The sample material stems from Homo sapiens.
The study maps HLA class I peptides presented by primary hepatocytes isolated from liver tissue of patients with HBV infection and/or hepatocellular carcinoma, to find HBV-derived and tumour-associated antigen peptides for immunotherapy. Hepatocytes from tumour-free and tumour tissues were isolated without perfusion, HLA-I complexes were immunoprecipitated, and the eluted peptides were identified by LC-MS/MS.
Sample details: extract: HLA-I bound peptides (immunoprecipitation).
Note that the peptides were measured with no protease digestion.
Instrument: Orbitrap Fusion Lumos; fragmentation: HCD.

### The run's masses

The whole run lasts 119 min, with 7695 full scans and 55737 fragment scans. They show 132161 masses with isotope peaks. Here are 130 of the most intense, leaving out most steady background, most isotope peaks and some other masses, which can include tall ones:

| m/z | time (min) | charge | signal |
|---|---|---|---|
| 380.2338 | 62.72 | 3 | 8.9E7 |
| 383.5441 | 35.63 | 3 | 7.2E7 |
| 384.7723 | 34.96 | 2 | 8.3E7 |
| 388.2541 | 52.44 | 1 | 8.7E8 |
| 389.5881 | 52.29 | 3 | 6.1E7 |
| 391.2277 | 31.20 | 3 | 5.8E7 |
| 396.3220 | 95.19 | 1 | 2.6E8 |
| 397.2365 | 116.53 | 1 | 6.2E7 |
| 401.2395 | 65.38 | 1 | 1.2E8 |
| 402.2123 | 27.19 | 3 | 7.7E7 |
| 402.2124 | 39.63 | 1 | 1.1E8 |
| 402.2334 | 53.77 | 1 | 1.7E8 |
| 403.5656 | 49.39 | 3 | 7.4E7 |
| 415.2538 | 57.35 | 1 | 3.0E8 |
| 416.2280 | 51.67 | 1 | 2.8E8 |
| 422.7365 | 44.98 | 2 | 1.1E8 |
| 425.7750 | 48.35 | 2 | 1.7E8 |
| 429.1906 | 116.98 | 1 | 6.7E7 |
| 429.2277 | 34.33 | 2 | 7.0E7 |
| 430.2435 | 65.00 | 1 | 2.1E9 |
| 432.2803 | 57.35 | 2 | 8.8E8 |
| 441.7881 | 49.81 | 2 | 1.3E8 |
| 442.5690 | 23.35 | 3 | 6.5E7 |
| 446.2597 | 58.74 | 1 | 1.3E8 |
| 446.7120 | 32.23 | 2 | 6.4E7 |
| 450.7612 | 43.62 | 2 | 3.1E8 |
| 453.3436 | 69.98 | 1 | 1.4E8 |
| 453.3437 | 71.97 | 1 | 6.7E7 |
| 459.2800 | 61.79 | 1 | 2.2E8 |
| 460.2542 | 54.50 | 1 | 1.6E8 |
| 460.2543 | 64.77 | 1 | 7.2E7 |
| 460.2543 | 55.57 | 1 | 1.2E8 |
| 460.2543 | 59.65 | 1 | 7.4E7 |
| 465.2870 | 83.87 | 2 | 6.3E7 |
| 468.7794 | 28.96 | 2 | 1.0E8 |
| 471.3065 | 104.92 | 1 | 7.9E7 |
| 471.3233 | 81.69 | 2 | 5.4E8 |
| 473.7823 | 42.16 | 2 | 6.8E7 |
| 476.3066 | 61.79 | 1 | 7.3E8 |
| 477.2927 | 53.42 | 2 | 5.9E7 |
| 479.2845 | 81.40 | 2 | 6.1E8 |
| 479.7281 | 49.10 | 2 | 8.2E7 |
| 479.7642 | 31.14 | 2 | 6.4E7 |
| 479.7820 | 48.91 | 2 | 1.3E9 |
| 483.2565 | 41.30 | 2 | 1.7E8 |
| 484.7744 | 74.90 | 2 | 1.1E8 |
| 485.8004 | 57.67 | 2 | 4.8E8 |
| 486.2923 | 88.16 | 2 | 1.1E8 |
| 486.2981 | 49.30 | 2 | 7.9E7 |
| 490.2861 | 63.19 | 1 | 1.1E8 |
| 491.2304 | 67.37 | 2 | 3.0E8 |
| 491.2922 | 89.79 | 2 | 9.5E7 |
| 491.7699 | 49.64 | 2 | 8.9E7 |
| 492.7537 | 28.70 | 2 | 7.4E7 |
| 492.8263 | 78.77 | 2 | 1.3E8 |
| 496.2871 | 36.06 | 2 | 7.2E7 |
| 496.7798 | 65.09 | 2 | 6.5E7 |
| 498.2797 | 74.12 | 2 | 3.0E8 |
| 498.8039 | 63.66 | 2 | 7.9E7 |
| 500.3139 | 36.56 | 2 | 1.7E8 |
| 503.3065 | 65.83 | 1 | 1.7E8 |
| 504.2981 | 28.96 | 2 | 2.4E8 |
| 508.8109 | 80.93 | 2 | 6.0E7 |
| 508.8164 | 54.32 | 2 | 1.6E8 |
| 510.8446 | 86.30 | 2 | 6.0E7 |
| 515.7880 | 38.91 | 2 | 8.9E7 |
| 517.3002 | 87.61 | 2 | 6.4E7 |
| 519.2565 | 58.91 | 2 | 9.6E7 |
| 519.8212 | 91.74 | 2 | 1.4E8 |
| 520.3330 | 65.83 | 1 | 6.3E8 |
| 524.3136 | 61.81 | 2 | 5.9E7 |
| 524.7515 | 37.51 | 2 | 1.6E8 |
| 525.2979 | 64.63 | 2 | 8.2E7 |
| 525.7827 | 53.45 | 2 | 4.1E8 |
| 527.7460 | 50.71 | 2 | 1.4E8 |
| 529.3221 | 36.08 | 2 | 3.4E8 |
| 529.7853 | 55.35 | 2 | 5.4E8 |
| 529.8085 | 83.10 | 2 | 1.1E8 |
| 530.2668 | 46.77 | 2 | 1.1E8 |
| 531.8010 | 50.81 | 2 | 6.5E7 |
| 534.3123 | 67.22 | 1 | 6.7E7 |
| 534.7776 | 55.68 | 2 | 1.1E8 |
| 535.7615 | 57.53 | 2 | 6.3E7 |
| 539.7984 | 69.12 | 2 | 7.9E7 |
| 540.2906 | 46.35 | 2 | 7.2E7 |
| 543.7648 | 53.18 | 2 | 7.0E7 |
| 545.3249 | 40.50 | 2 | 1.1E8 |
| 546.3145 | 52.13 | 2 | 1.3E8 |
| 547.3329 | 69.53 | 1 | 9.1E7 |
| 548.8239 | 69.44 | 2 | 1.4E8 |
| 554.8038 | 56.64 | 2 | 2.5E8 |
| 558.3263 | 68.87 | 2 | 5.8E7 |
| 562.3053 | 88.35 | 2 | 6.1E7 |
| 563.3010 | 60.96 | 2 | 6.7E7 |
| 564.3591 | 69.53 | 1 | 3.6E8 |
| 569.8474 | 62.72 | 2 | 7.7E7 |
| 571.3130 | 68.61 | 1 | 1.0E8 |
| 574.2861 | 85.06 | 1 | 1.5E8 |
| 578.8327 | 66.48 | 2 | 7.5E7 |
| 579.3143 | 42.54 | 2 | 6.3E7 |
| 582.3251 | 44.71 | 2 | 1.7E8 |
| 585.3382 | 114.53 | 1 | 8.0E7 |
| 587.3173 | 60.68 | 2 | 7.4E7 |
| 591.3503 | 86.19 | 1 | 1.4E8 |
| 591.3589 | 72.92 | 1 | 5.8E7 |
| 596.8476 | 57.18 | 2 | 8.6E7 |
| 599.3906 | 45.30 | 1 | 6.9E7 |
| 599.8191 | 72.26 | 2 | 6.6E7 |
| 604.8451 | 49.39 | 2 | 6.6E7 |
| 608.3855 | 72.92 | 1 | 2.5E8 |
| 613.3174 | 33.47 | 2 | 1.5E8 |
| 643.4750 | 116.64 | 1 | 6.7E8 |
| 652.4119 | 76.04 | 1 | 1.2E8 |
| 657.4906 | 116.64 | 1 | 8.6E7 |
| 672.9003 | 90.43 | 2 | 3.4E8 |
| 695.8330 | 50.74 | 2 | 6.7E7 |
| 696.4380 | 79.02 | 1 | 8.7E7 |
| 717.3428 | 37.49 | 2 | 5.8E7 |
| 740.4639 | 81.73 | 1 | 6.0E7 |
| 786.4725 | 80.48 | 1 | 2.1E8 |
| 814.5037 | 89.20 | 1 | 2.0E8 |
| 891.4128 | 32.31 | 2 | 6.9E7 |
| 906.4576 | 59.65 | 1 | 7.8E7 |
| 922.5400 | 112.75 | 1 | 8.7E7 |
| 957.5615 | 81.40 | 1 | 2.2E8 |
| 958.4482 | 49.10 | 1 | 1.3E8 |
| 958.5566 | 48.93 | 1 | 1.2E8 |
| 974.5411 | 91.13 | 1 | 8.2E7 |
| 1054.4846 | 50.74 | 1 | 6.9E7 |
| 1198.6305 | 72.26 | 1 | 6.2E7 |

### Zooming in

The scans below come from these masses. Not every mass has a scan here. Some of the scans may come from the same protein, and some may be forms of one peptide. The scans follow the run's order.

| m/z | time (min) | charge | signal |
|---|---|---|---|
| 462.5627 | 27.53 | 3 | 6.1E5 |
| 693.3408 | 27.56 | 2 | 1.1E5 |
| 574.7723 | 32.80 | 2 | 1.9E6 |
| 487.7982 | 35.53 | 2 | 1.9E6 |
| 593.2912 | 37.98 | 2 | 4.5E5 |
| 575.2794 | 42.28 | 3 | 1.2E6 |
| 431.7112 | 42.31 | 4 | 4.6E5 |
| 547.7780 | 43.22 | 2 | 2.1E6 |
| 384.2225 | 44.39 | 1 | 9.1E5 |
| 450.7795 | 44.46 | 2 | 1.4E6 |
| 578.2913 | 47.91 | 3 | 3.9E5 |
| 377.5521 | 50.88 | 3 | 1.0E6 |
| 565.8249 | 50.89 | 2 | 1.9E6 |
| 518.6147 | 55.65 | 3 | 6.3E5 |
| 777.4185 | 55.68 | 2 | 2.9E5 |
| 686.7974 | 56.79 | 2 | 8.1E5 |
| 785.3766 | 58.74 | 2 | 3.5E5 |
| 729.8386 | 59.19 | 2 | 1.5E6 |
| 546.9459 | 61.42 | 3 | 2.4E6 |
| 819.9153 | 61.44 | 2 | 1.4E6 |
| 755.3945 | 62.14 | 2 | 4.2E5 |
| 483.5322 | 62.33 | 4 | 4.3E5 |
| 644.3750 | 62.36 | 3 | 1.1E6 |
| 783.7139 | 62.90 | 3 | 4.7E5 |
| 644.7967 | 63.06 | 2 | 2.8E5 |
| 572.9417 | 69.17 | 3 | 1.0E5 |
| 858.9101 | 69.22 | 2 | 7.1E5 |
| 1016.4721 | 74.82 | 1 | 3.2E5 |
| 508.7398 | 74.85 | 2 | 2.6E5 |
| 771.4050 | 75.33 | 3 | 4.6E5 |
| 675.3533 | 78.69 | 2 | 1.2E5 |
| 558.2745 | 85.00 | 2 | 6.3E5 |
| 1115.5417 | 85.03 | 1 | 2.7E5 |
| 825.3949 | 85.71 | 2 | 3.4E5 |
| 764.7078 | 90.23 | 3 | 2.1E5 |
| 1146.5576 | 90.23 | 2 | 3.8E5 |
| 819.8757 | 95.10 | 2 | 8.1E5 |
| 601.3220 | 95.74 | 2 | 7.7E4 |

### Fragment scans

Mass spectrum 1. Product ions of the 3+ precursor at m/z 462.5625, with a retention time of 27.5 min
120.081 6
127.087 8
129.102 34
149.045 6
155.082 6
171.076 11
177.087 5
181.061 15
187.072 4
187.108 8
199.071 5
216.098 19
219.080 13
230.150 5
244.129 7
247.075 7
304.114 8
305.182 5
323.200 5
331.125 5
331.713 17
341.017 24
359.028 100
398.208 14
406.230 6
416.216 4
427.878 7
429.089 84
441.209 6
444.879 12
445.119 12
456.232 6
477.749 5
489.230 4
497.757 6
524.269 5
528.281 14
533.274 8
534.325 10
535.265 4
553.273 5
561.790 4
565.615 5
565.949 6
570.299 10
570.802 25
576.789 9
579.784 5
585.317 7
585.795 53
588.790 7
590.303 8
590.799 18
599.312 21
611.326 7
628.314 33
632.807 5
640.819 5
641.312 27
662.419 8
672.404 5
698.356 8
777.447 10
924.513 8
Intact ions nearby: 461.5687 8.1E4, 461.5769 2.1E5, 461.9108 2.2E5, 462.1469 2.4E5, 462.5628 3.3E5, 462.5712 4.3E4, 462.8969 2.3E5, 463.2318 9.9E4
Interpretation: SQDMFDKKTKAS, 0.99
Ions assigned: 177.087 is y2, 305.182 is y3, 406.230 is y4, 534.325 is y5, 662.419 is y6, 331.713 is y6++, 777.447 is y7, 924.513 is y8, 528.281 is y9++, 585.795 is y10++, 216.098 is b2, 331.125 is b3, 640.819 is b11++, 323.200 is y6-NH3++, 576.789 is y10-H2O++, 641.312 is y11-NH3++, 199.071 is b2-NH3, 120.081 is immonium F

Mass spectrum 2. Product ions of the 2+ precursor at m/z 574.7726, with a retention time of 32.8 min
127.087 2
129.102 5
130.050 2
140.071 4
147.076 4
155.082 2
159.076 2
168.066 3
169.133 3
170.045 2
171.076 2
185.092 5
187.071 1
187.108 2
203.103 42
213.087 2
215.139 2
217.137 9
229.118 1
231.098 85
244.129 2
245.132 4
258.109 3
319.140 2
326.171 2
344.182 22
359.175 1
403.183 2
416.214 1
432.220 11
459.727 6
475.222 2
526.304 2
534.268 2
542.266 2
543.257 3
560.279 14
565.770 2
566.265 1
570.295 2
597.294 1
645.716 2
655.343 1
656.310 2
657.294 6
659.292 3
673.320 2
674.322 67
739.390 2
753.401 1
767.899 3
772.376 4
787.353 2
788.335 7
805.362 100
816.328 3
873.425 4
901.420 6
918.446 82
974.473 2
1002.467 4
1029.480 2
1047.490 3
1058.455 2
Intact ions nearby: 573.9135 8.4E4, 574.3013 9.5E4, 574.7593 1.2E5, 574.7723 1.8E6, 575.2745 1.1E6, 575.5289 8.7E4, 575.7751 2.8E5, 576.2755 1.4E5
Interpretation: TEIMNQREQ, 0.99
Ions assigned: 147.076 is y1, 432.220 is y3, 560.279 is y4, 674.322 is y5, 805.362 is y6, 403.183 is y6++, 918.446 is y7, 459.727 is y7++, 1047.490 is y8, 231.098 is b2, 344.182 is b3, 475.222 is b4, 873.425 is b7, 1002.467 is b8, 130.050 is y1-NH3, 258.109 is y2-H2O, 542.266 is y4-H2O, 543.257 is y4-NH3, 656.310 is y5-H2O, 657.294 is y5-NH3, 787.353 is y6-H2O, 788.335 is y6-NH3, 901.420 is y7-NH3, 1029.480 is y8-H2O, 213.087 is b2-H2O, 326.171 is b3-H2O, 203.103 is a2, 974.473 is a8, 565.770 is precursor-H2O++, 217.137 is int(IM-CO), 245.132 is int(IM), 359.175 is int(IMN)

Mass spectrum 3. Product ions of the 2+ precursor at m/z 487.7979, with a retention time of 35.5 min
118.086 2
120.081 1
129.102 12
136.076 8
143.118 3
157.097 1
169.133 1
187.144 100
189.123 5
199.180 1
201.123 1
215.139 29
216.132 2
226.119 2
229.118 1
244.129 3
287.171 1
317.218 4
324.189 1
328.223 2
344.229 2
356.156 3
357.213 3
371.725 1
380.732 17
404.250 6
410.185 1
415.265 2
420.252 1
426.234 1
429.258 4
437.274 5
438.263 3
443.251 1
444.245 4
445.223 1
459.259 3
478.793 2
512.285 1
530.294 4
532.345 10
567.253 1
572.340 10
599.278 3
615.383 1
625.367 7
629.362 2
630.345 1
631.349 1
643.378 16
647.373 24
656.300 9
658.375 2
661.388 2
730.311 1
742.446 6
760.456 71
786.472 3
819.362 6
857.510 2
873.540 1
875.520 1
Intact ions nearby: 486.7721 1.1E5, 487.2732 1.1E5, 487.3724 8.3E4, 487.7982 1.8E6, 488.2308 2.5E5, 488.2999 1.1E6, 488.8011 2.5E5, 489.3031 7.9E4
Interpretation: TIIDKSKAV, 0.99
Ions assigned: 118.086 is y1, 189.123 is y2, 317.218 is y3, 404.250 is y4, 532.345 is y5, 647.373 is y6, 324.189 is y6++, 760.456 is y7, 380.732 is y7++, 873.540 is y8, 437.274 is y8++, 215.139 is b2, 328.223 is b3, 443.251 is b4, 658.375 is b6, 786.472 is b7, 857.510 is b8, 429.258 is b8++, 629.362 is y6-H2O, 630.345 is y6-NH3, 742.446 is y7-H2O, 371.725 is y7-H2O++, 420.252 is b8-H2O++, 187.144 is a2, 478.793 is precursor-H2O++, 201.123 is int(ID-CO), 216.132 is int(KS), 229.118 is int(ID), 244.129 is int(DK), 287.171 is int(SKA), 344.229 is int(KSK), 357.213 is int(IDK), 415.265 is int(KSKA), 444.245 is int(IDKS), 459.259 is int(DKSK)

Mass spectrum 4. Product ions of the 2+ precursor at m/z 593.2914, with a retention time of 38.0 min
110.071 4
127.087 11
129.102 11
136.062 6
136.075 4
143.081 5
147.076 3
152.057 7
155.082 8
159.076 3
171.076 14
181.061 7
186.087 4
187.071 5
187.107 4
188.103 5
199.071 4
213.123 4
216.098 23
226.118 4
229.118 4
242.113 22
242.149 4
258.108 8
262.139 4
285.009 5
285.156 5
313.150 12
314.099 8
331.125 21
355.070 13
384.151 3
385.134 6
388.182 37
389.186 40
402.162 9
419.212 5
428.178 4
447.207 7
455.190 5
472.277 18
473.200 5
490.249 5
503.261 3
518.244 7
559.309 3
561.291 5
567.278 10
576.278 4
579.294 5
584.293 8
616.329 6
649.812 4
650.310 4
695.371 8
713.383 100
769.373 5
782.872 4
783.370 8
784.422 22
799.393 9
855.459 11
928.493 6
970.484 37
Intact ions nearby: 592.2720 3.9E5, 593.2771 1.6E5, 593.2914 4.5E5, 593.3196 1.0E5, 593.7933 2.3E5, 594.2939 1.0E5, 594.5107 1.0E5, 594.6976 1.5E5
Interpretation: SQDAAPGSPLDK, 0.99
Ions assigned: 262.139 is y2, 472.277 is y4, 559.309 is y5, 616.329 is y6, 713.383 is y7, 784.422 is y8, 855.459 is y9, 970.484 is y10, 216.098 is b2, 331.125 is b3, 402.162 is b4, 473.200 is b5, 129.102 is y1-H2O, 695.371 is y7-H2O, 199.071 is b2-NH3, 314.099 is b3-NH3, 384.151 is b4-H2O, 385.134 is b4-NH3, 455.190 is b5-H2O, 188.103 is a2, 127.087 is int(PG-CO), 143.081 is int(AA), 155.082 is int(PG), 159.076 is int(DA-CO), 187.071 is int(DA), 226.118 is int(APG), 229.118 is int(LD), 242.113 is int(PGS), 258.108 is int(DAA), 313.150 is int(APGS), 567.278 is int(PGSPLD)

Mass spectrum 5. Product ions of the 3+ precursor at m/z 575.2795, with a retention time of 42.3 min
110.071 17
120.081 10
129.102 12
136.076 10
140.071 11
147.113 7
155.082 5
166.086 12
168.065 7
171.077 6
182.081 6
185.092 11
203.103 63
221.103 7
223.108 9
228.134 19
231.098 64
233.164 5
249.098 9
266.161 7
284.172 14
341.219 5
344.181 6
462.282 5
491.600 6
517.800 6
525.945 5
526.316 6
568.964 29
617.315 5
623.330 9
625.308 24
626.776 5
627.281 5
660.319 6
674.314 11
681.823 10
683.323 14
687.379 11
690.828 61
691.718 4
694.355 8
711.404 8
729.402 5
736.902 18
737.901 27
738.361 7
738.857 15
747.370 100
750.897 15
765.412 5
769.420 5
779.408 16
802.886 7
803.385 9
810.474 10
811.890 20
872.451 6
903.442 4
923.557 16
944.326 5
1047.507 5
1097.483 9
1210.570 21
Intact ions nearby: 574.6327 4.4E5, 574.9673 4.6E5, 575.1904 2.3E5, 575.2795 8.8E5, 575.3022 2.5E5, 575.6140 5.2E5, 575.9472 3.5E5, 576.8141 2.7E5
Against scan 2, the neutral mass is about 575.29 Da heavier. Recurring here: that scan's b2 and b3. Shifted by that mass, divided by the ion's charge: scan 2's y6++ to 690.828 (y10++ here), y7++ to 747.370 (y11++ here).
Interpretation: TEIMNQREQFYHK, 0.99
Ions assigned: 147.113 is y1, 284.172 is y2, 625.308 is y9++, 690.828 is y10++, 747.370 is y11++, 811.890 is y12++, 231.098 is b2, 344.181 is b3, 129.102 is y1-H2O, 266.161 is y2-H2O, 681.823 is y10-H2O++, 738.361 is y11-H2O++, 738.857 is y11-NH3++, 802.886 is y12-H2O++, 803.385 is y12-NH3++, 203.103 is a2, 110.071 is immonium H, 120.081 is immonium F, 136.076 is immonium Y

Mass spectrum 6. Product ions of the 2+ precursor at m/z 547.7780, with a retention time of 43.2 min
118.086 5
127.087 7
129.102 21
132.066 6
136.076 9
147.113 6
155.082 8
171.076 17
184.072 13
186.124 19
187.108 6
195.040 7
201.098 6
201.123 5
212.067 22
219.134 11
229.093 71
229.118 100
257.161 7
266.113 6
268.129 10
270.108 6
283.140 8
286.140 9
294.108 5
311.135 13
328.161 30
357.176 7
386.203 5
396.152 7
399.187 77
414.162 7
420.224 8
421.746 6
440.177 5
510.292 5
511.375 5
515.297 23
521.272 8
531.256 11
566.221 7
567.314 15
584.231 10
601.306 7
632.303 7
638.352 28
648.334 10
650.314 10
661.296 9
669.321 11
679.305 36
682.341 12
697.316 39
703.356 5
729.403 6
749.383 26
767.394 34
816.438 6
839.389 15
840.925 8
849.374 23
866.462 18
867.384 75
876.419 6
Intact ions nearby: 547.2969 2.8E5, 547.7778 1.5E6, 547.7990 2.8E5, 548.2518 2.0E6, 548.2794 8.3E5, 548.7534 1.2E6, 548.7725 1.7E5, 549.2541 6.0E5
Interpretation: NNVEAGKYTV, 0.99
Ions assigned: 118.086 is y1, 219.134 is y2, 510.292 is y4, 567.314 is y5, 638.352 is y6, 767.394 is y7, 866.462 is y8, 229.093 is b2, 328.161 is b3, 876.419 is b8, 201.123 is y2-H2O, 749.383 is y7-H2O, 212.067 is b2-NH3, 311.135 is b3-NH3, 440.177 is b4-NH3, 201.098 is a2, 257.161 is int(AGK), 357.176 is int(VEAG), 386.203 is int(EAGK), 420.224 is int(AGKY), 136.076 is immonium Y

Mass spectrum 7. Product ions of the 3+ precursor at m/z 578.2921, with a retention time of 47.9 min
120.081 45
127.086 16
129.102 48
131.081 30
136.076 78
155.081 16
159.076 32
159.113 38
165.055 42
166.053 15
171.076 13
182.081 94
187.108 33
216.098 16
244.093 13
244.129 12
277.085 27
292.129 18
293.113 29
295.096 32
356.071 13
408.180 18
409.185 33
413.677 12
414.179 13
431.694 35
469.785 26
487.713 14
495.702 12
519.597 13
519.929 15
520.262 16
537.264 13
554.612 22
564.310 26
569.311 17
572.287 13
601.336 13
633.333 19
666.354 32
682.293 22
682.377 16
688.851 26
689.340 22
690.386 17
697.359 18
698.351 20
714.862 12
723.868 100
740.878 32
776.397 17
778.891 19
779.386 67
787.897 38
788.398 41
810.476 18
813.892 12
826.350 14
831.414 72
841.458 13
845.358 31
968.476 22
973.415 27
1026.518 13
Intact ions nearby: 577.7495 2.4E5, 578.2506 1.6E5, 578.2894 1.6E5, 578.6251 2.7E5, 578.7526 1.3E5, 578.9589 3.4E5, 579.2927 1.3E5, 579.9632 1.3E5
Interpretation: ASQDMFDKKTKASLY, 0.99
Ions assigned: 182.081 is y1, 682.377 is y6, 810.476 is y7, 469.785 is y8++, 666.354 is y11++, 723.868 is y12++, 787.897 is y13++, 831.414 is y14++, 554.612 is y14+++, 159.076 is b2, 776.397 is b14++, 714.862 is y12-H2O++, 778.891 is y13-H2O++, 779.386 is y13-NH3++, 131.081 is a2, 572.287 is precursor-H2O+++, 216.098 is int(SQ), 244.093 is int(QD), 244.129 is int(DK), 120.081 is immonium F, 136.076 is immonium Y, 788.398 is y13++ M+1

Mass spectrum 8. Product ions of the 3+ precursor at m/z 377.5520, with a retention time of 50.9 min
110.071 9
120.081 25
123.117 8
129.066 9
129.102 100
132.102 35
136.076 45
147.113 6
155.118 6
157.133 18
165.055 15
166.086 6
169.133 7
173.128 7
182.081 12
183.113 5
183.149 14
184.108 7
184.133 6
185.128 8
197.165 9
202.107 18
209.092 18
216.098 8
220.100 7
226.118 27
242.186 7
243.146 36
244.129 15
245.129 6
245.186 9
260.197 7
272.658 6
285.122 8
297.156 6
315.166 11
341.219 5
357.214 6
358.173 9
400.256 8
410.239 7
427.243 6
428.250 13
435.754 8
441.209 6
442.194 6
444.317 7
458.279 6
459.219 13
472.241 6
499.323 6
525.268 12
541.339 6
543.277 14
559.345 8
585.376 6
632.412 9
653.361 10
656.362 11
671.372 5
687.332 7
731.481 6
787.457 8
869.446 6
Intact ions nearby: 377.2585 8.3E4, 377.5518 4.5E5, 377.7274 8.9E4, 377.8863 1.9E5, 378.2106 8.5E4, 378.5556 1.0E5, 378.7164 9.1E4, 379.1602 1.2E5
Interpretation: TNKDLDKALL, 0.99
Ions assigned: 132.102 is y1, 245.186 is y2, 444.317 is y4, 559.345 is y5, 787.457 is y7, 458.279 is y8++, 216.098 is b2, 459.219 is b4, 687.332 is b6, 541.339 is y5-H2O, 441.209 is b4-H2O, 442.194 is b4-NH3

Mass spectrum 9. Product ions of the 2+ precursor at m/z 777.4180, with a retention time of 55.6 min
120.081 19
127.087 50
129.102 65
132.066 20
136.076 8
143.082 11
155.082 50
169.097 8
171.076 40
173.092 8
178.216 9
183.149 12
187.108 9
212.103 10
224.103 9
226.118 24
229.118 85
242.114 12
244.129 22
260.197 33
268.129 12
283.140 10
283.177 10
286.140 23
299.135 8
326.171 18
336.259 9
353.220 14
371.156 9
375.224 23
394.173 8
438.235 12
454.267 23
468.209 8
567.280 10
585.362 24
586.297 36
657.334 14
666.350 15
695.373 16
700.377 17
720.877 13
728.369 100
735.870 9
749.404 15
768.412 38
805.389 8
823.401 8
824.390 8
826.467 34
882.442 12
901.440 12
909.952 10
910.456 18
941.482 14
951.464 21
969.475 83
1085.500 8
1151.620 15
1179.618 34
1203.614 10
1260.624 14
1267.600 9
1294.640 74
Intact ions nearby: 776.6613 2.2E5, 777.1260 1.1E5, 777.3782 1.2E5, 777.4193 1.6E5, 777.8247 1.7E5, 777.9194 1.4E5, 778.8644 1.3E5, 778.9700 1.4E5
Interpretation: RVSQDAAPGSPLDKL, 0.99
Ions assigned: 260.197 is y2, 375.224 is y3, 585.362 is y5, 826.467 is y8, 586.297 is b5, 657.334 is b6, 728.369 is b7, 882.442 is b9, 969.475 is b10, 1179.618 is b12, 1294.640 is b13, 951.464 is b10-H2O, 700.377 is a7, 941.482 is a10, 1151.620 is a12, 768.412 is precursor-H2O++, 224.103 is int(PGS-H2O), 226.118 is int(APG), 242.114 is int(PGS), 326.171 is int(PLD), 454.267 is int(PLDK), 567.280 is int(PGSPLD)

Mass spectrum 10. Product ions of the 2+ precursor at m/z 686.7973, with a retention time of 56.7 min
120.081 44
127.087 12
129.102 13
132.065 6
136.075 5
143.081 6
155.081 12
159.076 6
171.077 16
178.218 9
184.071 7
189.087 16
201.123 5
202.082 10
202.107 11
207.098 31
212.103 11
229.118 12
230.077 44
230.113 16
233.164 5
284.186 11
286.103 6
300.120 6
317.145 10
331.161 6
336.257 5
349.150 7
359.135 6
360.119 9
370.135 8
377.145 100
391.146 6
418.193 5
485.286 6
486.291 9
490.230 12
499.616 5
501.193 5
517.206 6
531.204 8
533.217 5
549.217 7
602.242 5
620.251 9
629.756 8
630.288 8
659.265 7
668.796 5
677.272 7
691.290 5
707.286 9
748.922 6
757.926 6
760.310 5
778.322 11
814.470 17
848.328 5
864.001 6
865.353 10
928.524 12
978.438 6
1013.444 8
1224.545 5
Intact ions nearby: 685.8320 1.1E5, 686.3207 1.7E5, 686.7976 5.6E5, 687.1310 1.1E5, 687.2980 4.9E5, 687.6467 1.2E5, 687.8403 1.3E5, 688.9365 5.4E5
Interpretation: NDFLSASSDTQTS, 0.90
Ions assigned: 207.098 is y2, 230.077 is b2, 377.145 is b3, 490.230 is b4, 189.087 is y2-H2O, 317.145 is y3-H2O, 418.193 is y4-H2O, 533.217 is y5-H2O, 620.251 is y6-H2O, 707.286 is y7-H2O, 778.322 is y8-H2O, 865.353 is y9-H2O, 978.438 is y10-H2O, 359.135 is b3-H2O, 360.119 is b3-NH3, 630.288 is b6-H2O, 202.082 is a2, 349.150 is a3, 159.076 is int(SA), 201.123 is int(LS), 212.103 is int(TQ-H2O), 230.113 is int(TQ), 331.161 is int(TQT), 391.146 is int(SSDT), 120.081 is immonium F

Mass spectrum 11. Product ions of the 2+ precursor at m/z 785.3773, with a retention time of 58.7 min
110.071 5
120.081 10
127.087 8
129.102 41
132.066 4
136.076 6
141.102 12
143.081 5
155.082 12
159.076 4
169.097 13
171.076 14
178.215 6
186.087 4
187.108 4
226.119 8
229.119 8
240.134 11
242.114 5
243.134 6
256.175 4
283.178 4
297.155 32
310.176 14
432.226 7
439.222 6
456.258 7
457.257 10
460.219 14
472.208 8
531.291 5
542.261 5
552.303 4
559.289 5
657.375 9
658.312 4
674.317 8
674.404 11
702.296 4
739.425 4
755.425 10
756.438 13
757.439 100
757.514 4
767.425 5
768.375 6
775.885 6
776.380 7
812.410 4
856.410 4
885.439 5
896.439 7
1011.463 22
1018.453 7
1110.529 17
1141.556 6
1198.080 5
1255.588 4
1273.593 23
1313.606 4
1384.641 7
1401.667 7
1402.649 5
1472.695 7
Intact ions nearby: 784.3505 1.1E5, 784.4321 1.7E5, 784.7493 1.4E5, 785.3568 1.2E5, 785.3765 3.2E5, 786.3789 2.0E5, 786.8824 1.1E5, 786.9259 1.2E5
Interpretation: PAQYVDQTDLEKY, 0.99
Ions assigned: 310.176 is y2, 439.222 is y3, 552.303 is y4, 768.375 is y6, 896.439 is y7, 1011.463 is y8, 1110.529 is y9, 1273.593 is y10, 1401.667 is y11, 1472.695 is y12, 169.097 is b2, 297.155 is b3, 460.219 is b4, 559.289 is b5, 674.317 is b6, 1018.453 is b9, 1255.588 is y10-H2O, 1384.641 is y11-NH3, 542.261 is b5-NH3, 141.102 is a2, 432.226 is a4, 531.291 is a5, 776.380 is precursor-H2O++, 136.076 is immonium Y

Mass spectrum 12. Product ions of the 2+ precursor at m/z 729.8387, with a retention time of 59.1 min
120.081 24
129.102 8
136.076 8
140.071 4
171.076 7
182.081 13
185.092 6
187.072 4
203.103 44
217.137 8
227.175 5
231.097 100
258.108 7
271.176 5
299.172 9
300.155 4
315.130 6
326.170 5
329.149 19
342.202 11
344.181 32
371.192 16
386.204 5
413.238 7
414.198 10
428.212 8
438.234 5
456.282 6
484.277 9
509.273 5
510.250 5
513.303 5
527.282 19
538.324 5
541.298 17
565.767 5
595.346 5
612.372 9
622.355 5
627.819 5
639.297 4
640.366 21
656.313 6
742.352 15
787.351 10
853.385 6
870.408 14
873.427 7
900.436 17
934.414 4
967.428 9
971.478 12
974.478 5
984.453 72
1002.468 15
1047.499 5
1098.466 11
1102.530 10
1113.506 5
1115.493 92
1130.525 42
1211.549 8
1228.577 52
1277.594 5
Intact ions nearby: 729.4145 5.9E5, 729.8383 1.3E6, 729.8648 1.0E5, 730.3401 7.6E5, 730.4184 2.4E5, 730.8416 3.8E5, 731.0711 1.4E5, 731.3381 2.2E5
Against scan 2, the neutral mass is about 310.13 Da heavier. Recurring here: that scan's b2, b3, b7 and b8. Moved by the same mass: scan 2's y3 to 742.352 (y5 here), y4 to 870.408 (y6 here), y5 to 984.453 (y7 here), y6 to 1115.493 (y8 here), y7 to 1228.577 (y9 here).
Interpretation: TEIMNQREQFY, 0.99
Ions assigned: 182.081 is y1, 329.149 is y2, 742.352 is y5, 870.408 is y6, 984.453 is y7, 1115.493 is y8, 1228.577 is y9, 231.097 is b2, 344.181 is b3, 873.427 is b7, 1002.468 is b8, 1130.525 is b9, 565.767 is b9++, 1277.594 is b10, 639.297 is b10++, 853.385 is y6-NH3, 967.428 is y7-NH3, 1098.466 is y8-NH3, 1211.549 is y9-NH3, 326.170 is b3-H2O, 428.212 is b7-H2O++, 1113.506 is b9-NH3, 203.103 is a2, 974.478 is a8, 1102.530 is a9, 258.108 is int(EQ), 120.081 is immonium F, 136.076 is immonium Y

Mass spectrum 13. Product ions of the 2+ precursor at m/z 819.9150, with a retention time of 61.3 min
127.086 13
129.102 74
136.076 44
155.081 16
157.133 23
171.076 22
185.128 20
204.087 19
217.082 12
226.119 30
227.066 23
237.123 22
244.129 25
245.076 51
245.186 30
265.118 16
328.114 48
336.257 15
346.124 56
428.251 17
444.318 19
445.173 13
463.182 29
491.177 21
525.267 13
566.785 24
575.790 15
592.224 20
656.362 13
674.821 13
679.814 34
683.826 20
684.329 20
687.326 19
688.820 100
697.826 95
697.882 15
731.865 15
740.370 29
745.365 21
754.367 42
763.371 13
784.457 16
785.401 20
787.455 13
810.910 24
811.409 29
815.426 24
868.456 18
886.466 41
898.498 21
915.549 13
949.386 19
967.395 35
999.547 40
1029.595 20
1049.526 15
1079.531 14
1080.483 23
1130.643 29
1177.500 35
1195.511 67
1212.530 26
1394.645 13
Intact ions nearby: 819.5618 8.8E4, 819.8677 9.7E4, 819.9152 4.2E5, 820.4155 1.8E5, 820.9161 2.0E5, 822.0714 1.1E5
Compared with scan 8, the neutral mass is about 508.18 Da heavier. The peaks in common include scan 8's y2, y4 and y7. Moved by the same mass: scan 8's b4 to 967.395 (b8 here), b6 to 1195.511 (b10 here).
Interpretation: EDTYTNKDLDKALL, 0.99
Ions assigned: 245.186 is y2, 444.318 is y4, 787.455 is y7, 915.549 is y8, 1029.595 is y9, 1130.643 is y10, 697.882 is y12++, 245.076 is b2, 346.124 is b3, 967.395 is b8, 1080.483 is b9, 1195.511 is b10, 1394.645 is b12, 697.826 is b12++, 754.367 is b13++, 227.066 is b2-H2O, 328.114 is b3-H2O, 491.177 is b4-H2O, 592.224 is b5-H2O, 949.386 is b8-H2O, 1177.500 is b10-H2O, 688.820 is b12-H2O++, 745.365 is b13-H2O++, 217.082 is a2, 810.910 is precursor-H2O++, 157.133 is int(AL-CO), 185.128 is int(AL), 237.123 is int(TY-CO), 244.129 is int(KD), 265.118 is int(TY), 428.251 is int(LDKA), 136.076 is immonium Y, 811.409 is precursor-H2O++ M+1

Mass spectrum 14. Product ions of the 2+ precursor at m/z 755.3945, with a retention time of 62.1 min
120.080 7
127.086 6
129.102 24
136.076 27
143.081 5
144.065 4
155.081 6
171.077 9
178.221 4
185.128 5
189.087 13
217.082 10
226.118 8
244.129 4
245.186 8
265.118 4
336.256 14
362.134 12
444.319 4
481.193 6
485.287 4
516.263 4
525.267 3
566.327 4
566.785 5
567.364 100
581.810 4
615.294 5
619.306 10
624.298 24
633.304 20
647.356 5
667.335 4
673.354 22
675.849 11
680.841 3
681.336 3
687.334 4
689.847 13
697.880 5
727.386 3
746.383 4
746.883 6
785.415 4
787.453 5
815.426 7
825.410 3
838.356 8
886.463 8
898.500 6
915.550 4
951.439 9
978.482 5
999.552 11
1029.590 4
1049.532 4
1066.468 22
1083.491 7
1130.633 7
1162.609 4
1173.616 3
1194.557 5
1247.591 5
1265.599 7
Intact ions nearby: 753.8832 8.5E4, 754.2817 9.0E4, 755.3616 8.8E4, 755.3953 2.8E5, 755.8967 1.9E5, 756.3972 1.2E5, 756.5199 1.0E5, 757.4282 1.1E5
Against scan 13, the neutral mass is about 129.04 Da lighter. Shared peaks include scan 13's y2, y4, y7, y8, y9, y10 and y12++. Shifted by that mass: scan 13's b3 to 217.082 (b2 here), b8 to 838.356 (b7 here), b9 to 951.439 (b8 here), b10 to 1066.468 (b9 here), b12 to 1265.599 (b11 here).
Interpretation: DTYTNKDLDKALL, 0.99
Ions assigned: 245.186 is y2, 444.319 is y4, 787.453 is y7, 915.550 is y8, 1029.590 is y9, 1130.633 is y10, 647.356 is y11++, 697.880 is y12++, 217.082 is b2, 481.193 is b4, 838.356 is b7, 951.439 is b8, 1066.468 is b9, 1194.557 is b10, 1265.599 is b11, 633.304 is b11++, 689.847 is b12++, 362.134 is b3-H2O, 1247.591 is b11-H2O, 624.298 is b11-H2O++, 680.841 is b12-H2O++, 681.336 is b12-NH3++, 189.087 is a2, 746.383 is precursor-H2O++, 746.883 is precursor-NH3++, 185.128 is int(AL), 244.129 is int(KD), 265.118 is int(TY), 136.076 is immonium Y

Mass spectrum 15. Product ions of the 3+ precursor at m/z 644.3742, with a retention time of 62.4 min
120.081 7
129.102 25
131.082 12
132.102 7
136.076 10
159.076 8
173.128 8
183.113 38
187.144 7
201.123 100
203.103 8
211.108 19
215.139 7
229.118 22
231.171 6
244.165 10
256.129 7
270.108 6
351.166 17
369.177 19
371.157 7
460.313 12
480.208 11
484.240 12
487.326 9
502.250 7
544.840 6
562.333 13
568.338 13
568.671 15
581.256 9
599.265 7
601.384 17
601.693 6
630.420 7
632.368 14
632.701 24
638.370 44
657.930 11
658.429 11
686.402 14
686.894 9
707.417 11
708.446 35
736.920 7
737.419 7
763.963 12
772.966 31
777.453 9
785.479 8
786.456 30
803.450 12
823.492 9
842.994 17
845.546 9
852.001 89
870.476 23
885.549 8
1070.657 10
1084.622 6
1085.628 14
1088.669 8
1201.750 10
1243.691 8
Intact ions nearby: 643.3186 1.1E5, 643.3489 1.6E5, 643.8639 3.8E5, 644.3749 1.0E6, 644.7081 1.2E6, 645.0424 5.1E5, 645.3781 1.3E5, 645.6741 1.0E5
Interpretation: EVGTETIIDKSKAVKTVL, 0.99
Ions assigned: 132.102 is y1, 231.171 is y2, 460.313 is y4, 630.420 is y6, 845.546 is y8, 487.326 is y9++, 1088.669 is y10, 544.840 is y10++, 1201.750 is y11, 601.384 is y11++, 708.446 is y13++, 772.966 is y14++, 823.492 is y15++, 852.001 is y16++, 568.338 is y16+++, 229.118 is b2, 1070.657 is y10-H2O, 763.963 is y14-H2O++, 842.994 is y16-H2O++, 211.108 is b2-H2O, 369.177 is b4-H2O, 599.265 is b6-H2O, 201.123 is a2, 638.370 is precursor-H2O+++, 131.082 is int(GT-CO), 159.076 is int(GT), 187.144 is int(TI-CO), 215.139 is int(TI), 568.671 is y16+++ M+1

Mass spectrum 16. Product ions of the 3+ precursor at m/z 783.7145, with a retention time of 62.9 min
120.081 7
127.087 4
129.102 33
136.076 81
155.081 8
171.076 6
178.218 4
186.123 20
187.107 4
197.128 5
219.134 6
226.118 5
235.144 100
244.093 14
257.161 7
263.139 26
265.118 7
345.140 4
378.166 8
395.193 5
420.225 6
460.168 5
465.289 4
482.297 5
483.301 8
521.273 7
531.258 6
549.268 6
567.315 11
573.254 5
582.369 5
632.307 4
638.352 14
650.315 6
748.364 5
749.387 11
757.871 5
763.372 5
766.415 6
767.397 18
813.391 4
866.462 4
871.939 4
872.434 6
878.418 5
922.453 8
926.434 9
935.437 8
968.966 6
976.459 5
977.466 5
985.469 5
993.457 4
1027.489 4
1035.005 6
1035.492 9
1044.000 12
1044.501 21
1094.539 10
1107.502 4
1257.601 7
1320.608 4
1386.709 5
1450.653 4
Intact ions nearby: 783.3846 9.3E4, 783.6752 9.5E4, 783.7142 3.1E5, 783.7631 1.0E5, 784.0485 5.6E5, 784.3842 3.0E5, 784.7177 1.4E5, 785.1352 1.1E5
Against scan 6, the neutral mass is about 1254.58 Da heavier. Recurring here: scan 6's y2, y5, y6, y7 and y8.
Interpretation: YVDQTDLEKYNNVEAGKYTV, 0.99
Ions assigned: 219.134 is y2, 567.315 is y5, 638.352 is y6, 767.397 is y7, 866.462 is y8, 1094.539 is y10, 1257.601 is y11, 757.871 is y13++, 871.939 is y15++, 922.453 is y16++, 1044.000 is y18++, 263.139 is b2, 378.166 is b3, 749.387 is y7-H2O, 977.466 is y17-H2O++, 1035.005 is y18-H2O++, 1035.492 is y18-NH3++, 1107.502 is b19-H2O++, 235.144 is a2, 186.123 is int(GK), 244.093 is int(DQ), 257.161 is int(AGK), 265.118 is int(YT), 345.140 is int(DQT), 420.225 is int(AGKY), 460.168 is int(DQTD), 136.076 is immonium Y, 872.434 is y15++ M+1, 1044.501 is y18++ M+1

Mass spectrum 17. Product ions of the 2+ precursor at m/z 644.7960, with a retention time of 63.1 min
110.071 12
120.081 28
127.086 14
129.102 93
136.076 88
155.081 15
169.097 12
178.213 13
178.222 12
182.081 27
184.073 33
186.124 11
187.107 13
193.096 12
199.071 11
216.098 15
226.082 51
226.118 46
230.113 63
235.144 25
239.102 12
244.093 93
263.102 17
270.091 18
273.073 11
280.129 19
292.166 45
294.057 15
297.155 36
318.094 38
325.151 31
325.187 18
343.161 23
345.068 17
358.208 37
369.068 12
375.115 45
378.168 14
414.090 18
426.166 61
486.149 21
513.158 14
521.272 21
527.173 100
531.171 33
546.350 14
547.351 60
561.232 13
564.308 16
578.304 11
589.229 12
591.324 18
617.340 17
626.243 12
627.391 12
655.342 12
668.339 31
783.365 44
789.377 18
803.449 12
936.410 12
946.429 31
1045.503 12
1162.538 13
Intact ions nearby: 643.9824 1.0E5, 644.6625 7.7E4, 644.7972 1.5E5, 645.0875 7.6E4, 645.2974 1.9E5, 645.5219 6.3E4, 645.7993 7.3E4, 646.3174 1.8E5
Interpretation: ENVYDFYKPN, 0.99
Ions assigned: 230.113 is y2, 358.208 is y3, 521.272 is y4, 668.339 is y5, 783.365 is y6, 946.429 is y7, 1045.503 is y8, 244.093 is b2, 343.161 is b3, 226.082 is b2-H2O, 325.151 is b3-H2O, 216.098 is a2, 378.168 is int(VYD), 426.166 is int(YDF), 589.229 is int(YDFY), 120.081 is immonium F, 136.076 is immonium Y

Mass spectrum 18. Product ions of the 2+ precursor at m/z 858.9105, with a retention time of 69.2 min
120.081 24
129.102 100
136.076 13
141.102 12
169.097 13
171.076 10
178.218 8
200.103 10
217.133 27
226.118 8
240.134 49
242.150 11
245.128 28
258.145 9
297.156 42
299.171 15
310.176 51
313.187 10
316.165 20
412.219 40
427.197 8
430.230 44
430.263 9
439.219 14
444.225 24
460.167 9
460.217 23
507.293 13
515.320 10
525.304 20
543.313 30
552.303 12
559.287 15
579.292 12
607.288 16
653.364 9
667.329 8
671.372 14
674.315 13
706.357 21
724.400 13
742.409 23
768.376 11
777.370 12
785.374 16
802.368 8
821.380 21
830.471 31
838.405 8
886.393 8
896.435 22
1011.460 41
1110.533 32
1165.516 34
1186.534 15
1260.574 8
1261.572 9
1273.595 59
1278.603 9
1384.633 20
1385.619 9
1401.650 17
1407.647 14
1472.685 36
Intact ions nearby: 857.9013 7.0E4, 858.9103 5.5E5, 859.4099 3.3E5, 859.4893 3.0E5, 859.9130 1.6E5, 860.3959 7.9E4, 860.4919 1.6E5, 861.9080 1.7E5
Relative to scan 11, this peptide measures about 147.07 Da heavier. Recurring here: that scan's y4, y6, y7, y8, y9, y10, y11 and y12. Shifted by that mass: that scan's b2 to 316.165 (b3 here), b3 to 444.225 (b4 here), b4 to 607.288 (b5 here), b5 to 706.357 (b6 here), b6 to 821.380 (b7 here).
Interpretation: FPAQYVDQTDLEKY, 0.99
Ions assigned: 310.176 is y2, 439.219 is y3, 552.303 is y4, 667.329 is y5, 768.376 is y6, 896.435 is y7, 1011.460 is y8, 1110.533 is y9, 1273.595 is y10, 1401.650 is y11, 1472.685 is y12, 785.374 is y13++, 245.128 is b2, 316.165 is b3, 444.225 is b4, 607.288 is b5, 706.357 is b6, 821.380 is b7, 1165.516 is b10, 1278.603 is b11, 1407.647 is b12, 1384.633 is y11-NH3, 427.197 is b4-NH3, 1261.572 is b11-NH3, 217.133 is a2, 579.292 is a5, 141.102 is int(PA-CO), 169.097 is int(PA), 200.103 is int(AQ), 240.134 is int(EK-H2O), 258.145 is int(EK), 297.156 is int(PAQ), 460.167 is int(DQTD), 460.217 is int(PAQY), 559.287 is int(PAQYV), 674.315 is int(PAQYVD), 120.081 is immonium F, 136.076 is immonium Y

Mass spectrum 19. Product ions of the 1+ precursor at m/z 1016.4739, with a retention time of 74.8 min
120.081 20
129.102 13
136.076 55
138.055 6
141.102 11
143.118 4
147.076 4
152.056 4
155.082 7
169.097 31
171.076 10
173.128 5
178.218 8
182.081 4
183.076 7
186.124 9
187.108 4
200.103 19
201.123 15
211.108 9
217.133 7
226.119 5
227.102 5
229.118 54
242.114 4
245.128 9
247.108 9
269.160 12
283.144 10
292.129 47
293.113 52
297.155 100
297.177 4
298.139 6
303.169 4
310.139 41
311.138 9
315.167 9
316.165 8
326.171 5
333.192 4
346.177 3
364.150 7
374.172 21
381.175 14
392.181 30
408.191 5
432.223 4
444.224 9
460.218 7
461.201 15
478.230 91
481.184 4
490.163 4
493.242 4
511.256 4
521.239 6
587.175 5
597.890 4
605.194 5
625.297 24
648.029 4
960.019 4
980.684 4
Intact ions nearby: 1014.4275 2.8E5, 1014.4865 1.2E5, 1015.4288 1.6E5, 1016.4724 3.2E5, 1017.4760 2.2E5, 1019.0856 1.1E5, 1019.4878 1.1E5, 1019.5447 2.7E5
Interpretation: EVYFPAQY, 0.99
Ions assigned: 182.081 is y1, 310.139 is y2, 381.175 is y3, 478.230 is y4, 625.297 is y5, 229.118 is b2, 392.181 is b3, 292.129 is y2-H2O, 460.218 is y4-H2O, 461.201 is y4-NH3, 521.239 is b4-H2O, 201.123 is a2, 297.155 is int(PAQ), 316.165 is int(FPA), 408.191 is int(YFP), 444.224 is int(FPAQ), 120.081 is immonium F, 136.076 is immonium Y

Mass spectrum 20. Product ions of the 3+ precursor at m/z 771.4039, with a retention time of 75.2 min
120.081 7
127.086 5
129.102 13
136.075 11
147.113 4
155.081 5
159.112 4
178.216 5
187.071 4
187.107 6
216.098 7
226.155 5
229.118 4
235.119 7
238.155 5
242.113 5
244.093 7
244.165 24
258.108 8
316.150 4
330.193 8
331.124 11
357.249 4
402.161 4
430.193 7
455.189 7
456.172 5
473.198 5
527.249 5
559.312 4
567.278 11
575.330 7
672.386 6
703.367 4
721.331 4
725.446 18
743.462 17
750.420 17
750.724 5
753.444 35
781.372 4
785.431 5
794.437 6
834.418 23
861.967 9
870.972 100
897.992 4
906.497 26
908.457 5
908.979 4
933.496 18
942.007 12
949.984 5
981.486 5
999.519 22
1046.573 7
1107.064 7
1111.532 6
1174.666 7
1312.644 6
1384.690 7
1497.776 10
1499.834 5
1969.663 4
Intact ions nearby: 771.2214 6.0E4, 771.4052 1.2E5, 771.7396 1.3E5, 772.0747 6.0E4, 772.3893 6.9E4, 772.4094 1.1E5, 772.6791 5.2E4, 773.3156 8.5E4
Interpretation: VSQDAAPGSPLDKLVSSTSDLPK, 0.99
Ions assigned: 147.113 is y1, 244.165 is y2, 357.249 is y3, 559.312 is y5, 834.418 is y8, 933.496 is y9, 1046.573 is y10, 1174.666 is y11, 1499.834 is y14, 750.420 is y14++, 870.972 is y17++, 906.497 is y18++, 942.007 is y19++, 999.519 is y20++, 1107.064 is y22++, 187.107 is b2, 430.193 is b4, 129.102 is y1-H2O, 226.155 is y2-H2O, 861.967 is y17-H2O++, 159.112 is a2, 127.086 is int(PG-CO), 155.081 is int(PG), 187.071 is int(DA), 216.098 is int(SQ), 229.118 is int(LD), 242.113 is int(PGS), 244.093 is int(QD), 258.108 is int(DAA), 316.150 is int(SDL), 331.124 is int(SQD), 402.161 is int(SQDA), 567.278 is int(PGSPLD)

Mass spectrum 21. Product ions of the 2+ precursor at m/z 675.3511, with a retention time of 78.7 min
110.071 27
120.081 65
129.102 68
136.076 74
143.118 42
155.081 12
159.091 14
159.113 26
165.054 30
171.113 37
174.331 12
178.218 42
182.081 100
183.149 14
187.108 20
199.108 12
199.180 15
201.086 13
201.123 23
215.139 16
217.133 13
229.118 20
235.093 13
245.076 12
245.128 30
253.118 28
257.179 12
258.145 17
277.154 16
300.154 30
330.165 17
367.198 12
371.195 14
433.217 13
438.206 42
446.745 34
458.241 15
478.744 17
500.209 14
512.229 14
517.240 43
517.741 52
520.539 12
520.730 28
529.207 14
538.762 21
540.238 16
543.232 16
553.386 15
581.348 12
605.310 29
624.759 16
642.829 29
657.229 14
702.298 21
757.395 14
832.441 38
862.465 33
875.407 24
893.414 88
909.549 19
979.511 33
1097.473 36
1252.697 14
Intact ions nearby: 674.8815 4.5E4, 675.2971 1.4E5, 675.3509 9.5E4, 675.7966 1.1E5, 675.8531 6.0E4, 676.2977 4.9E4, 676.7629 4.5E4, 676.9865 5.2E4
Interpretation: GLEAFGGLKLEDT, 0.99
Ions assigned: 235.093 is y2, 605.310 is y5, 832.441 is y8, 979.511 is y9, 171.113 is b2, 300.154 is b3, 371.195 is b4, 143.118 is a2, 120.081 is immonium F

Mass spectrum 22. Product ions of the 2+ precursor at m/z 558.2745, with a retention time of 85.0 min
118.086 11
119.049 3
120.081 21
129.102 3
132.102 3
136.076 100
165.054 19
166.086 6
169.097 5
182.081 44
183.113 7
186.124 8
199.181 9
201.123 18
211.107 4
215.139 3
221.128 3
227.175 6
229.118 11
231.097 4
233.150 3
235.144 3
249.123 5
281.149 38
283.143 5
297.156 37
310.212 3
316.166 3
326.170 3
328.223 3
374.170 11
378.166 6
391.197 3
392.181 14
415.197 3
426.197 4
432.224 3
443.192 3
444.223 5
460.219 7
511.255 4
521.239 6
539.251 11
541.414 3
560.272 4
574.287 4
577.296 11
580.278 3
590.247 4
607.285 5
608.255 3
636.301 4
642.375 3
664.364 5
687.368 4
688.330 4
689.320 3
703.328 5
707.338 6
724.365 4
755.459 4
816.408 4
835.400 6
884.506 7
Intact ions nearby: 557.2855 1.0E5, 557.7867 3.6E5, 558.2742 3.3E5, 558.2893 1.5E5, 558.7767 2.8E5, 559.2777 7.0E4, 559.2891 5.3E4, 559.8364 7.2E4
Against scan 19, the neutral mass is about 99.07 Da heavier. The peaks in common include scan 19's b2 and b3. Shifted by that mass: scan 19's y1 to 281.149 (y2 here), y4 to 577.296 (y5 here), y5 to 724.365 (y6 here).
Interpretation: EVYFPAQYV, 0.99
Ions assigned: 118.086 is y1, 281.149 is y2, 577.296 is y5, 724.365 is y6, 229.118 is b2, 392.181 is b3, 539.251 is b4, 636.301 is b5, 707.338 is b6, 835.400 is b7, 391.197 is y3-H2O, 560.272 is y5-NH3, 211.107 is b2-H2O, 374.170 is b3-H2O, 521.239 is b4-H2O, 201.123 is a2, 511.255 is a4, 169.097 is int(PA), 297.156 is int(PAQ), 316.166 is int(FPA), 444.223 is int(FPAQ), 460.219 is int(PAQY), 120.081 is immonium F, 136.076 is immonium Y

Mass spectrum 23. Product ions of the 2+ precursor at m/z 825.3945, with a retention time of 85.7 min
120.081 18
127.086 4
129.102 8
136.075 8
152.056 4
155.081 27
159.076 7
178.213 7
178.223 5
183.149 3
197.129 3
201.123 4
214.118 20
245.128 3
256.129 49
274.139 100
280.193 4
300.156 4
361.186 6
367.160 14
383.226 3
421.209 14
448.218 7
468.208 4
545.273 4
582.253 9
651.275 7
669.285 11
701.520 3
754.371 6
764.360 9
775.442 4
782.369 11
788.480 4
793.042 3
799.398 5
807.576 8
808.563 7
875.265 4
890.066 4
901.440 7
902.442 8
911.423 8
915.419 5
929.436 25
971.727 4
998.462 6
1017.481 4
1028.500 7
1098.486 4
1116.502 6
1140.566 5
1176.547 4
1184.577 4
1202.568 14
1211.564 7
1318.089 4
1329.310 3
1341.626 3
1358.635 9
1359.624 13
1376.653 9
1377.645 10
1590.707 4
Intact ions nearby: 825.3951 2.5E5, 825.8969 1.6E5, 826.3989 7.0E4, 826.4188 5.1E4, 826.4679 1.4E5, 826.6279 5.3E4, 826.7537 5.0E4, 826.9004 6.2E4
Interpretation: VNFSPPGDTNSLFPGT, 0.99
Ions assigned: 274.139 is y3, 421.209 is y4, 1202.568 is y12, 214.118 is b2, 361.186 is b3, 448.218 is b4, 545.273 is b5, 915.419 is b9, 1116.502 is b11, 1376.653 is b13, 159.076 is y2-H2O, 256.129 is y3-H2O, 1098.486 is b11-H2O, 1211.564 is b12-H2O, 1358.635 is b13-H2O, 1359.624 is b13-NH3, 127.086 is int(PG-CO), 155.081 is int(PG), 201.123 is int(SL), 245.128 is int(FP), 367.160 is int(PPGD), 468.208 is int(PPGDT), 582.253 is int(PPGDTN), 120.081 is immonium F, 1377.645 is b13 M+1

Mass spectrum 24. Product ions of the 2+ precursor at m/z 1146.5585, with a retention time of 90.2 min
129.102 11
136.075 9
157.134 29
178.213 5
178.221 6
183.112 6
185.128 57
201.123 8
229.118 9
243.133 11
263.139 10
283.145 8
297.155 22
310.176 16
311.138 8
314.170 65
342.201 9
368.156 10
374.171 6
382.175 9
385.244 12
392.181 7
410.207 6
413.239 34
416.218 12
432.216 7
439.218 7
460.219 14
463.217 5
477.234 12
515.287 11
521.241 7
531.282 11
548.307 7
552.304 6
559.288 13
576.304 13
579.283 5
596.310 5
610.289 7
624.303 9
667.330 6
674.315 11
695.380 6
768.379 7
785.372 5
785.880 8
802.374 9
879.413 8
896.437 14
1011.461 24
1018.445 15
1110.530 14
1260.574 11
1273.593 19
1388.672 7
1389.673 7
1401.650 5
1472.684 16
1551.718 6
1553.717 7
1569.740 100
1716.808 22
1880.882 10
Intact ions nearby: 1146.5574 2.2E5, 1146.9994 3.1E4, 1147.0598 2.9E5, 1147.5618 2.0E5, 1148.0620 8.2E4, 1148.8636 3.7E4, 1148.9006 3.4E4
Against scan 18, this peptide measures about 575.30 Da heavier. The peaks in common include scan 18's y6, y7, y8, y9, y10, y11, y12 and y13++.
Interpretation: ALEVYFPAQYVDQTDLEKY, 0.99
Ions assigned: 310.176 is y2, 439.218 is y3, 552.304 is y4, 667.330 is y5, 768.379 is y6, 896.437 is y7, 1011.461 is y8, 1110.530 is y9, 1273.593 is y10, 1401.650 is y11, 1472.684 is y12, 1569.740 is y13, 785.372 is y13++, 1716.808 is y14, 185.128 is b2, 314.170 is b3, 413.239 is b4, 576.304 is b5, 879.413 is y7-NH3, 1551.718 is y13-H2O, 157.134 is a2, 385.244 is a4, 548.307 is a5, 201.123 is int(EV-CO), 229.118 is int(EV), 243.133 is int(LE), 263.139 is int(VY), 283.145 is int(YF-CO), 297.155 is int(PAQ), 311.138 is int(YF), 342.201 is int(LEV), 374.171 is int(EVY-H2O), 392.181 is int(EVY), 410.207 is int(VYF), 460.219 is int(PAQY), 559.288 is int(PAQYV), 674.315 is int(PAQYVD), 136.075 is immonium Y, 785.880 is y13++ M+1

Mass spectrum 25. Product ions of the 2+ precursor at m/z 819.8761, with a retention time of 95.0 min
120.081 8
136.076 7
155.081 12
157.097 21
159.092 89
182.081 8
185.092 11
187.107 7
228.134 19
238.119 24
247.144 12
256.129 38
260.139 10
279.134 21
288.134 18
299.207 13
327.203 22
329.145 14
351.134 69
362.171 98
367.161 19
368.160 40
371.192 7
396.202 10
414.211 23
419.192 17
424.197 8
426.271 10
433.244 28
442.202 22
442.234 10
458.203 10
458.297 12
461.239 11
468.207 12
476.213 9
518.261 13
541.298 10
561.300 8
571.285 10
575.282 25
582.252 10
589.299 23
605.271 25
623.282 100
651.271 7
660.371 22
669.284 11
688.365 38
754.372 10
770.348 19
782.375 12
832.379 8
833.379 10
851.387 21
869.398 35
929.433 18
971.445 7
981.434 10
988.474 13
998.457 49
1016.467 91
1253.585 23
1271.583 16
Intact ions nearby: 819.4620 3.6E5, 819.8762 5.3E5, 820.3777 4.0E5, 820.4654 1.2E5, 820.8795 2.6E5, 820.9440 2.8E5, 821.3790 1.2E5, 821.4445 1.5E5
Interpretation: SPPGDTNSLFPGTWY, 0.90
Ions assigned: 182.081 is y1, 368.160 is y2, 623.282 is y5, 770.348 is y6, 185.092 is b2, 669.284 is b7, 869.398 is b9, 1016.467 is b10, 1271.583 is b13, 605.271 is y5-H2O, 651.271 is b7-H2O, 851.387 is b9-H2O, 998.457 is b10-H2O, 1253.585 is b13-H2O, 157.097 is a2, 988.474 is a10, 155.081 is int(PG), 238.119 is int(PGT-H2O), 256.129 is int(PGT), 260.139 is int(TW-CO), 288.134 is int(TW), 367.161 is int(PPGD), 468.207 is int(PPGDT), 582.252 is int(PPGDTN), 120.081 is immonium F, 136.076 is immonium Y, 159.092 is immonium W

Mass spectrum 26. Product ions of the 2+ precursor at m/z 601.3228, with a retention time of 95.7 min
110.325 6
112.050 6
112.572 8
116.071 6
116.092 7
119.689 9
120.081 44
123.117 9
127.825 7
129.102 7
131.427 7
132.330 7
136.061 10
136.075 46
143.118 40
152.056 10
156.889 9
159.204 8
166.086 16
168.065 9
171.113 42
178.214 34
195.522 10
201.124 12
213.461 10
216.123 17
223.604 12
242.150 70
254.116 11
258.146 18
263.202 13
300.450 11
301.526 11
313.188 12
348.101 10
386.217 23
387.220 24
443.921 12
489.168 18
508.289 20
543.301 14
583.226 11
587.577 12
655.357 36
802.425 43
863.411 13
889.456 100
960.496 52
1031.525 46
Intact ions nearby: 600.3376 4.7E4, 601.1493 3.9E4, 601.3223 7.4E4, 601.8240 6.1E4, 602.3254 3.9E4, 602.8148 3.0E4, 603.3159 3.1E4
Interpretation: GLAASFFSFRV, 0.99
Ions assigned: 508.289 is y4, 655.357 is y5, 802.425 is y6, 889.456 is y7, 960.496 is y8, 1031.525 is y9, 171.113 is b2, 242.150 is b3, 313.188 is b4, 143.118 is a2, 120.081 is immonium F

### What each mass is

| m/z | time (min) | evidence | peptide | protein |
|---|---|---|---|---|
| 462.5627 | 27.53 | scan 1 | SQDMFDKKTKAS | HMGCS2 |
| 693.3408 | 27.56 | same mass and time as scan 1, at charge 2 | SQDMFDKKTKAS | HMGCS2 |
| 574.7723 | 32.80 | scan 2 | TEIMNQREQ | HMGCS2 |
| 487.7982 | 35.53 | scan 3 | TIIDKSKAV | HMGCS2 |
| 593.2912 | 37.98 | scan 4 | SQDAAPGSPLDK | HMGCS2 |
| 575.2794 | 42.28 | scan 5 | TEIMNQREQFYHK | HMGCS2 |
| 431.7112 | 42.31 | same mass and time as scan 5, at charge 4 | TEIMNQREQFYHK | HMGCS2 |
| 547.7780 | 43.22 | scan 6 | NNVEAGKYTV | HMGCS2 |
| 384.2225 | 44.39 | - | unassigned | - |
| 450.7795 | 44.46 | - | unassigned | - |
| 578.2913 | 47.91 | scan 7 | ASQDMFDKKTKASLY | HMGCS2 |
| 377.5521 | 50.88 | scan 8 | TNKDLDKALL | HMGCS2 |
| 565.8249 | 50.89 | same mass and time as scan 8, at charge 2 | TNKDLDKALL | HMGCS2 |
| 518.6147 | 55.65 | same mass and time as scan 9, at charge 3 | RVSQDAAPGSPLDKL | HMGCS2 |
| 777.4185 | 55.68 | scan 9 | RVSQDAAPGSPLDKL | HMGCS2 |
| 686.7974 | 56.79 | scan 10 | NDFLSASSDTQTS | HMGCS2 |
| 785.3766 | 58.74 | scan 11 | PAQYVDQTDLEKY | HMGCS2 |
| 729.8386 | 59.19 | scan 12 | TEIMNQREQFY | HMGCS2 |
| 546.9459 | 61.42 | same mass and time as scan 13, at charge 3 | EDTYTNKDLDKALL | HMGCS2 |
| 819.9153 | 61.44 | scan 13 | EDTYTNKDLDKALL | HMGCS2 |
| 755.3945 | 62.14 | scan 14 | DTYTNKDLDKALL | HMGCS2 |
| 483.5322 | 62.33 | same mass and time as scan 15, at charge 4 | EVGTETIIDKSKAVKTVL | HMGCS2 |
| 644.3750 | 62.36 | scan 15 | EVGTETIIDKSKAVKTVL | HMGCS2 |
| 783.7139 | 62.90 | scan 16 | YVDQTDLEKYNNVEAGKYTV | HMGCS2 |
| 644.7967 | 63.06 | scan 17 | ENVYDFYKPN | HMGCS2 |
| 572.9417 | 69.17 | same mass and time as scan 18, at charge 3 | FPAQYVDQTDLEKY | HMGCS2 |
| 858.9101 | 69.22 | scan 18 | FPAQYVDQTDLEKY | HMGCS2 |
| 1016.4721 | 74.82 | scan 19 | EVYFPAQY | HMGCS2 |
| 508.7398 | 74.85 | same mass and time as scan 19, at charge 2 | EVYFPAQY | HMGCS2 |
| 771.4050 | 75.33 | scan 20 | VSQDAAPGSPLDKLVSSTSDLPK | HMGCS2 |
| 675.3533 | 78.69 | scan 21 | GLEAFGGLKLEDT | HMGCS2 |
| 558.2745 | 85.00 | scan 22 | EVYFPAQYV | HMGCS2 |
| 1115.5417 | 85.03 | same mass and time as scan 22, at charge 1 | EVYFPAQYV | HMGCS2 |
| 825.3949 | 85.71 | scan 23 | VNFSPPGDTNSLFPGT | HMGCS2 |
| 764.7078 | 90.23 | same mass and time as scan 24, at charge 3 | ALEVYFPAQYVDQTDLEKY | HMGCS2 |
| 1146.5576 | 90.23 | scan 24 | ALEVYFPAQYVDQTDLEKY | HMGCS2 |
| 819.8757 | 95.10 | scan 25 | SPPGDTNSLFPGTWY | HMGCS2 |
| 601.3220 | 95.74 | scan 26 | GLAASFFSFRV | HMGCS2 |

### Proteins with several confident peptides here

- Scans 1, 2, 3, 4, 5, 6, 7, 8, 9, 10, 11, 12, 13, 14, 15, 16, 17, 18, 19, 20, 21, 22, 23, 24, 25 and 26: 26 peptides of Hydroxymethylglutaryl-CoA synthase, mitochondrial (HMGCS2, P54868). These scans cover residues 58-86, 128-145, 236-245, 318-330, 334-357, 359-373, 415-447 and 461-491 of its 508 residues.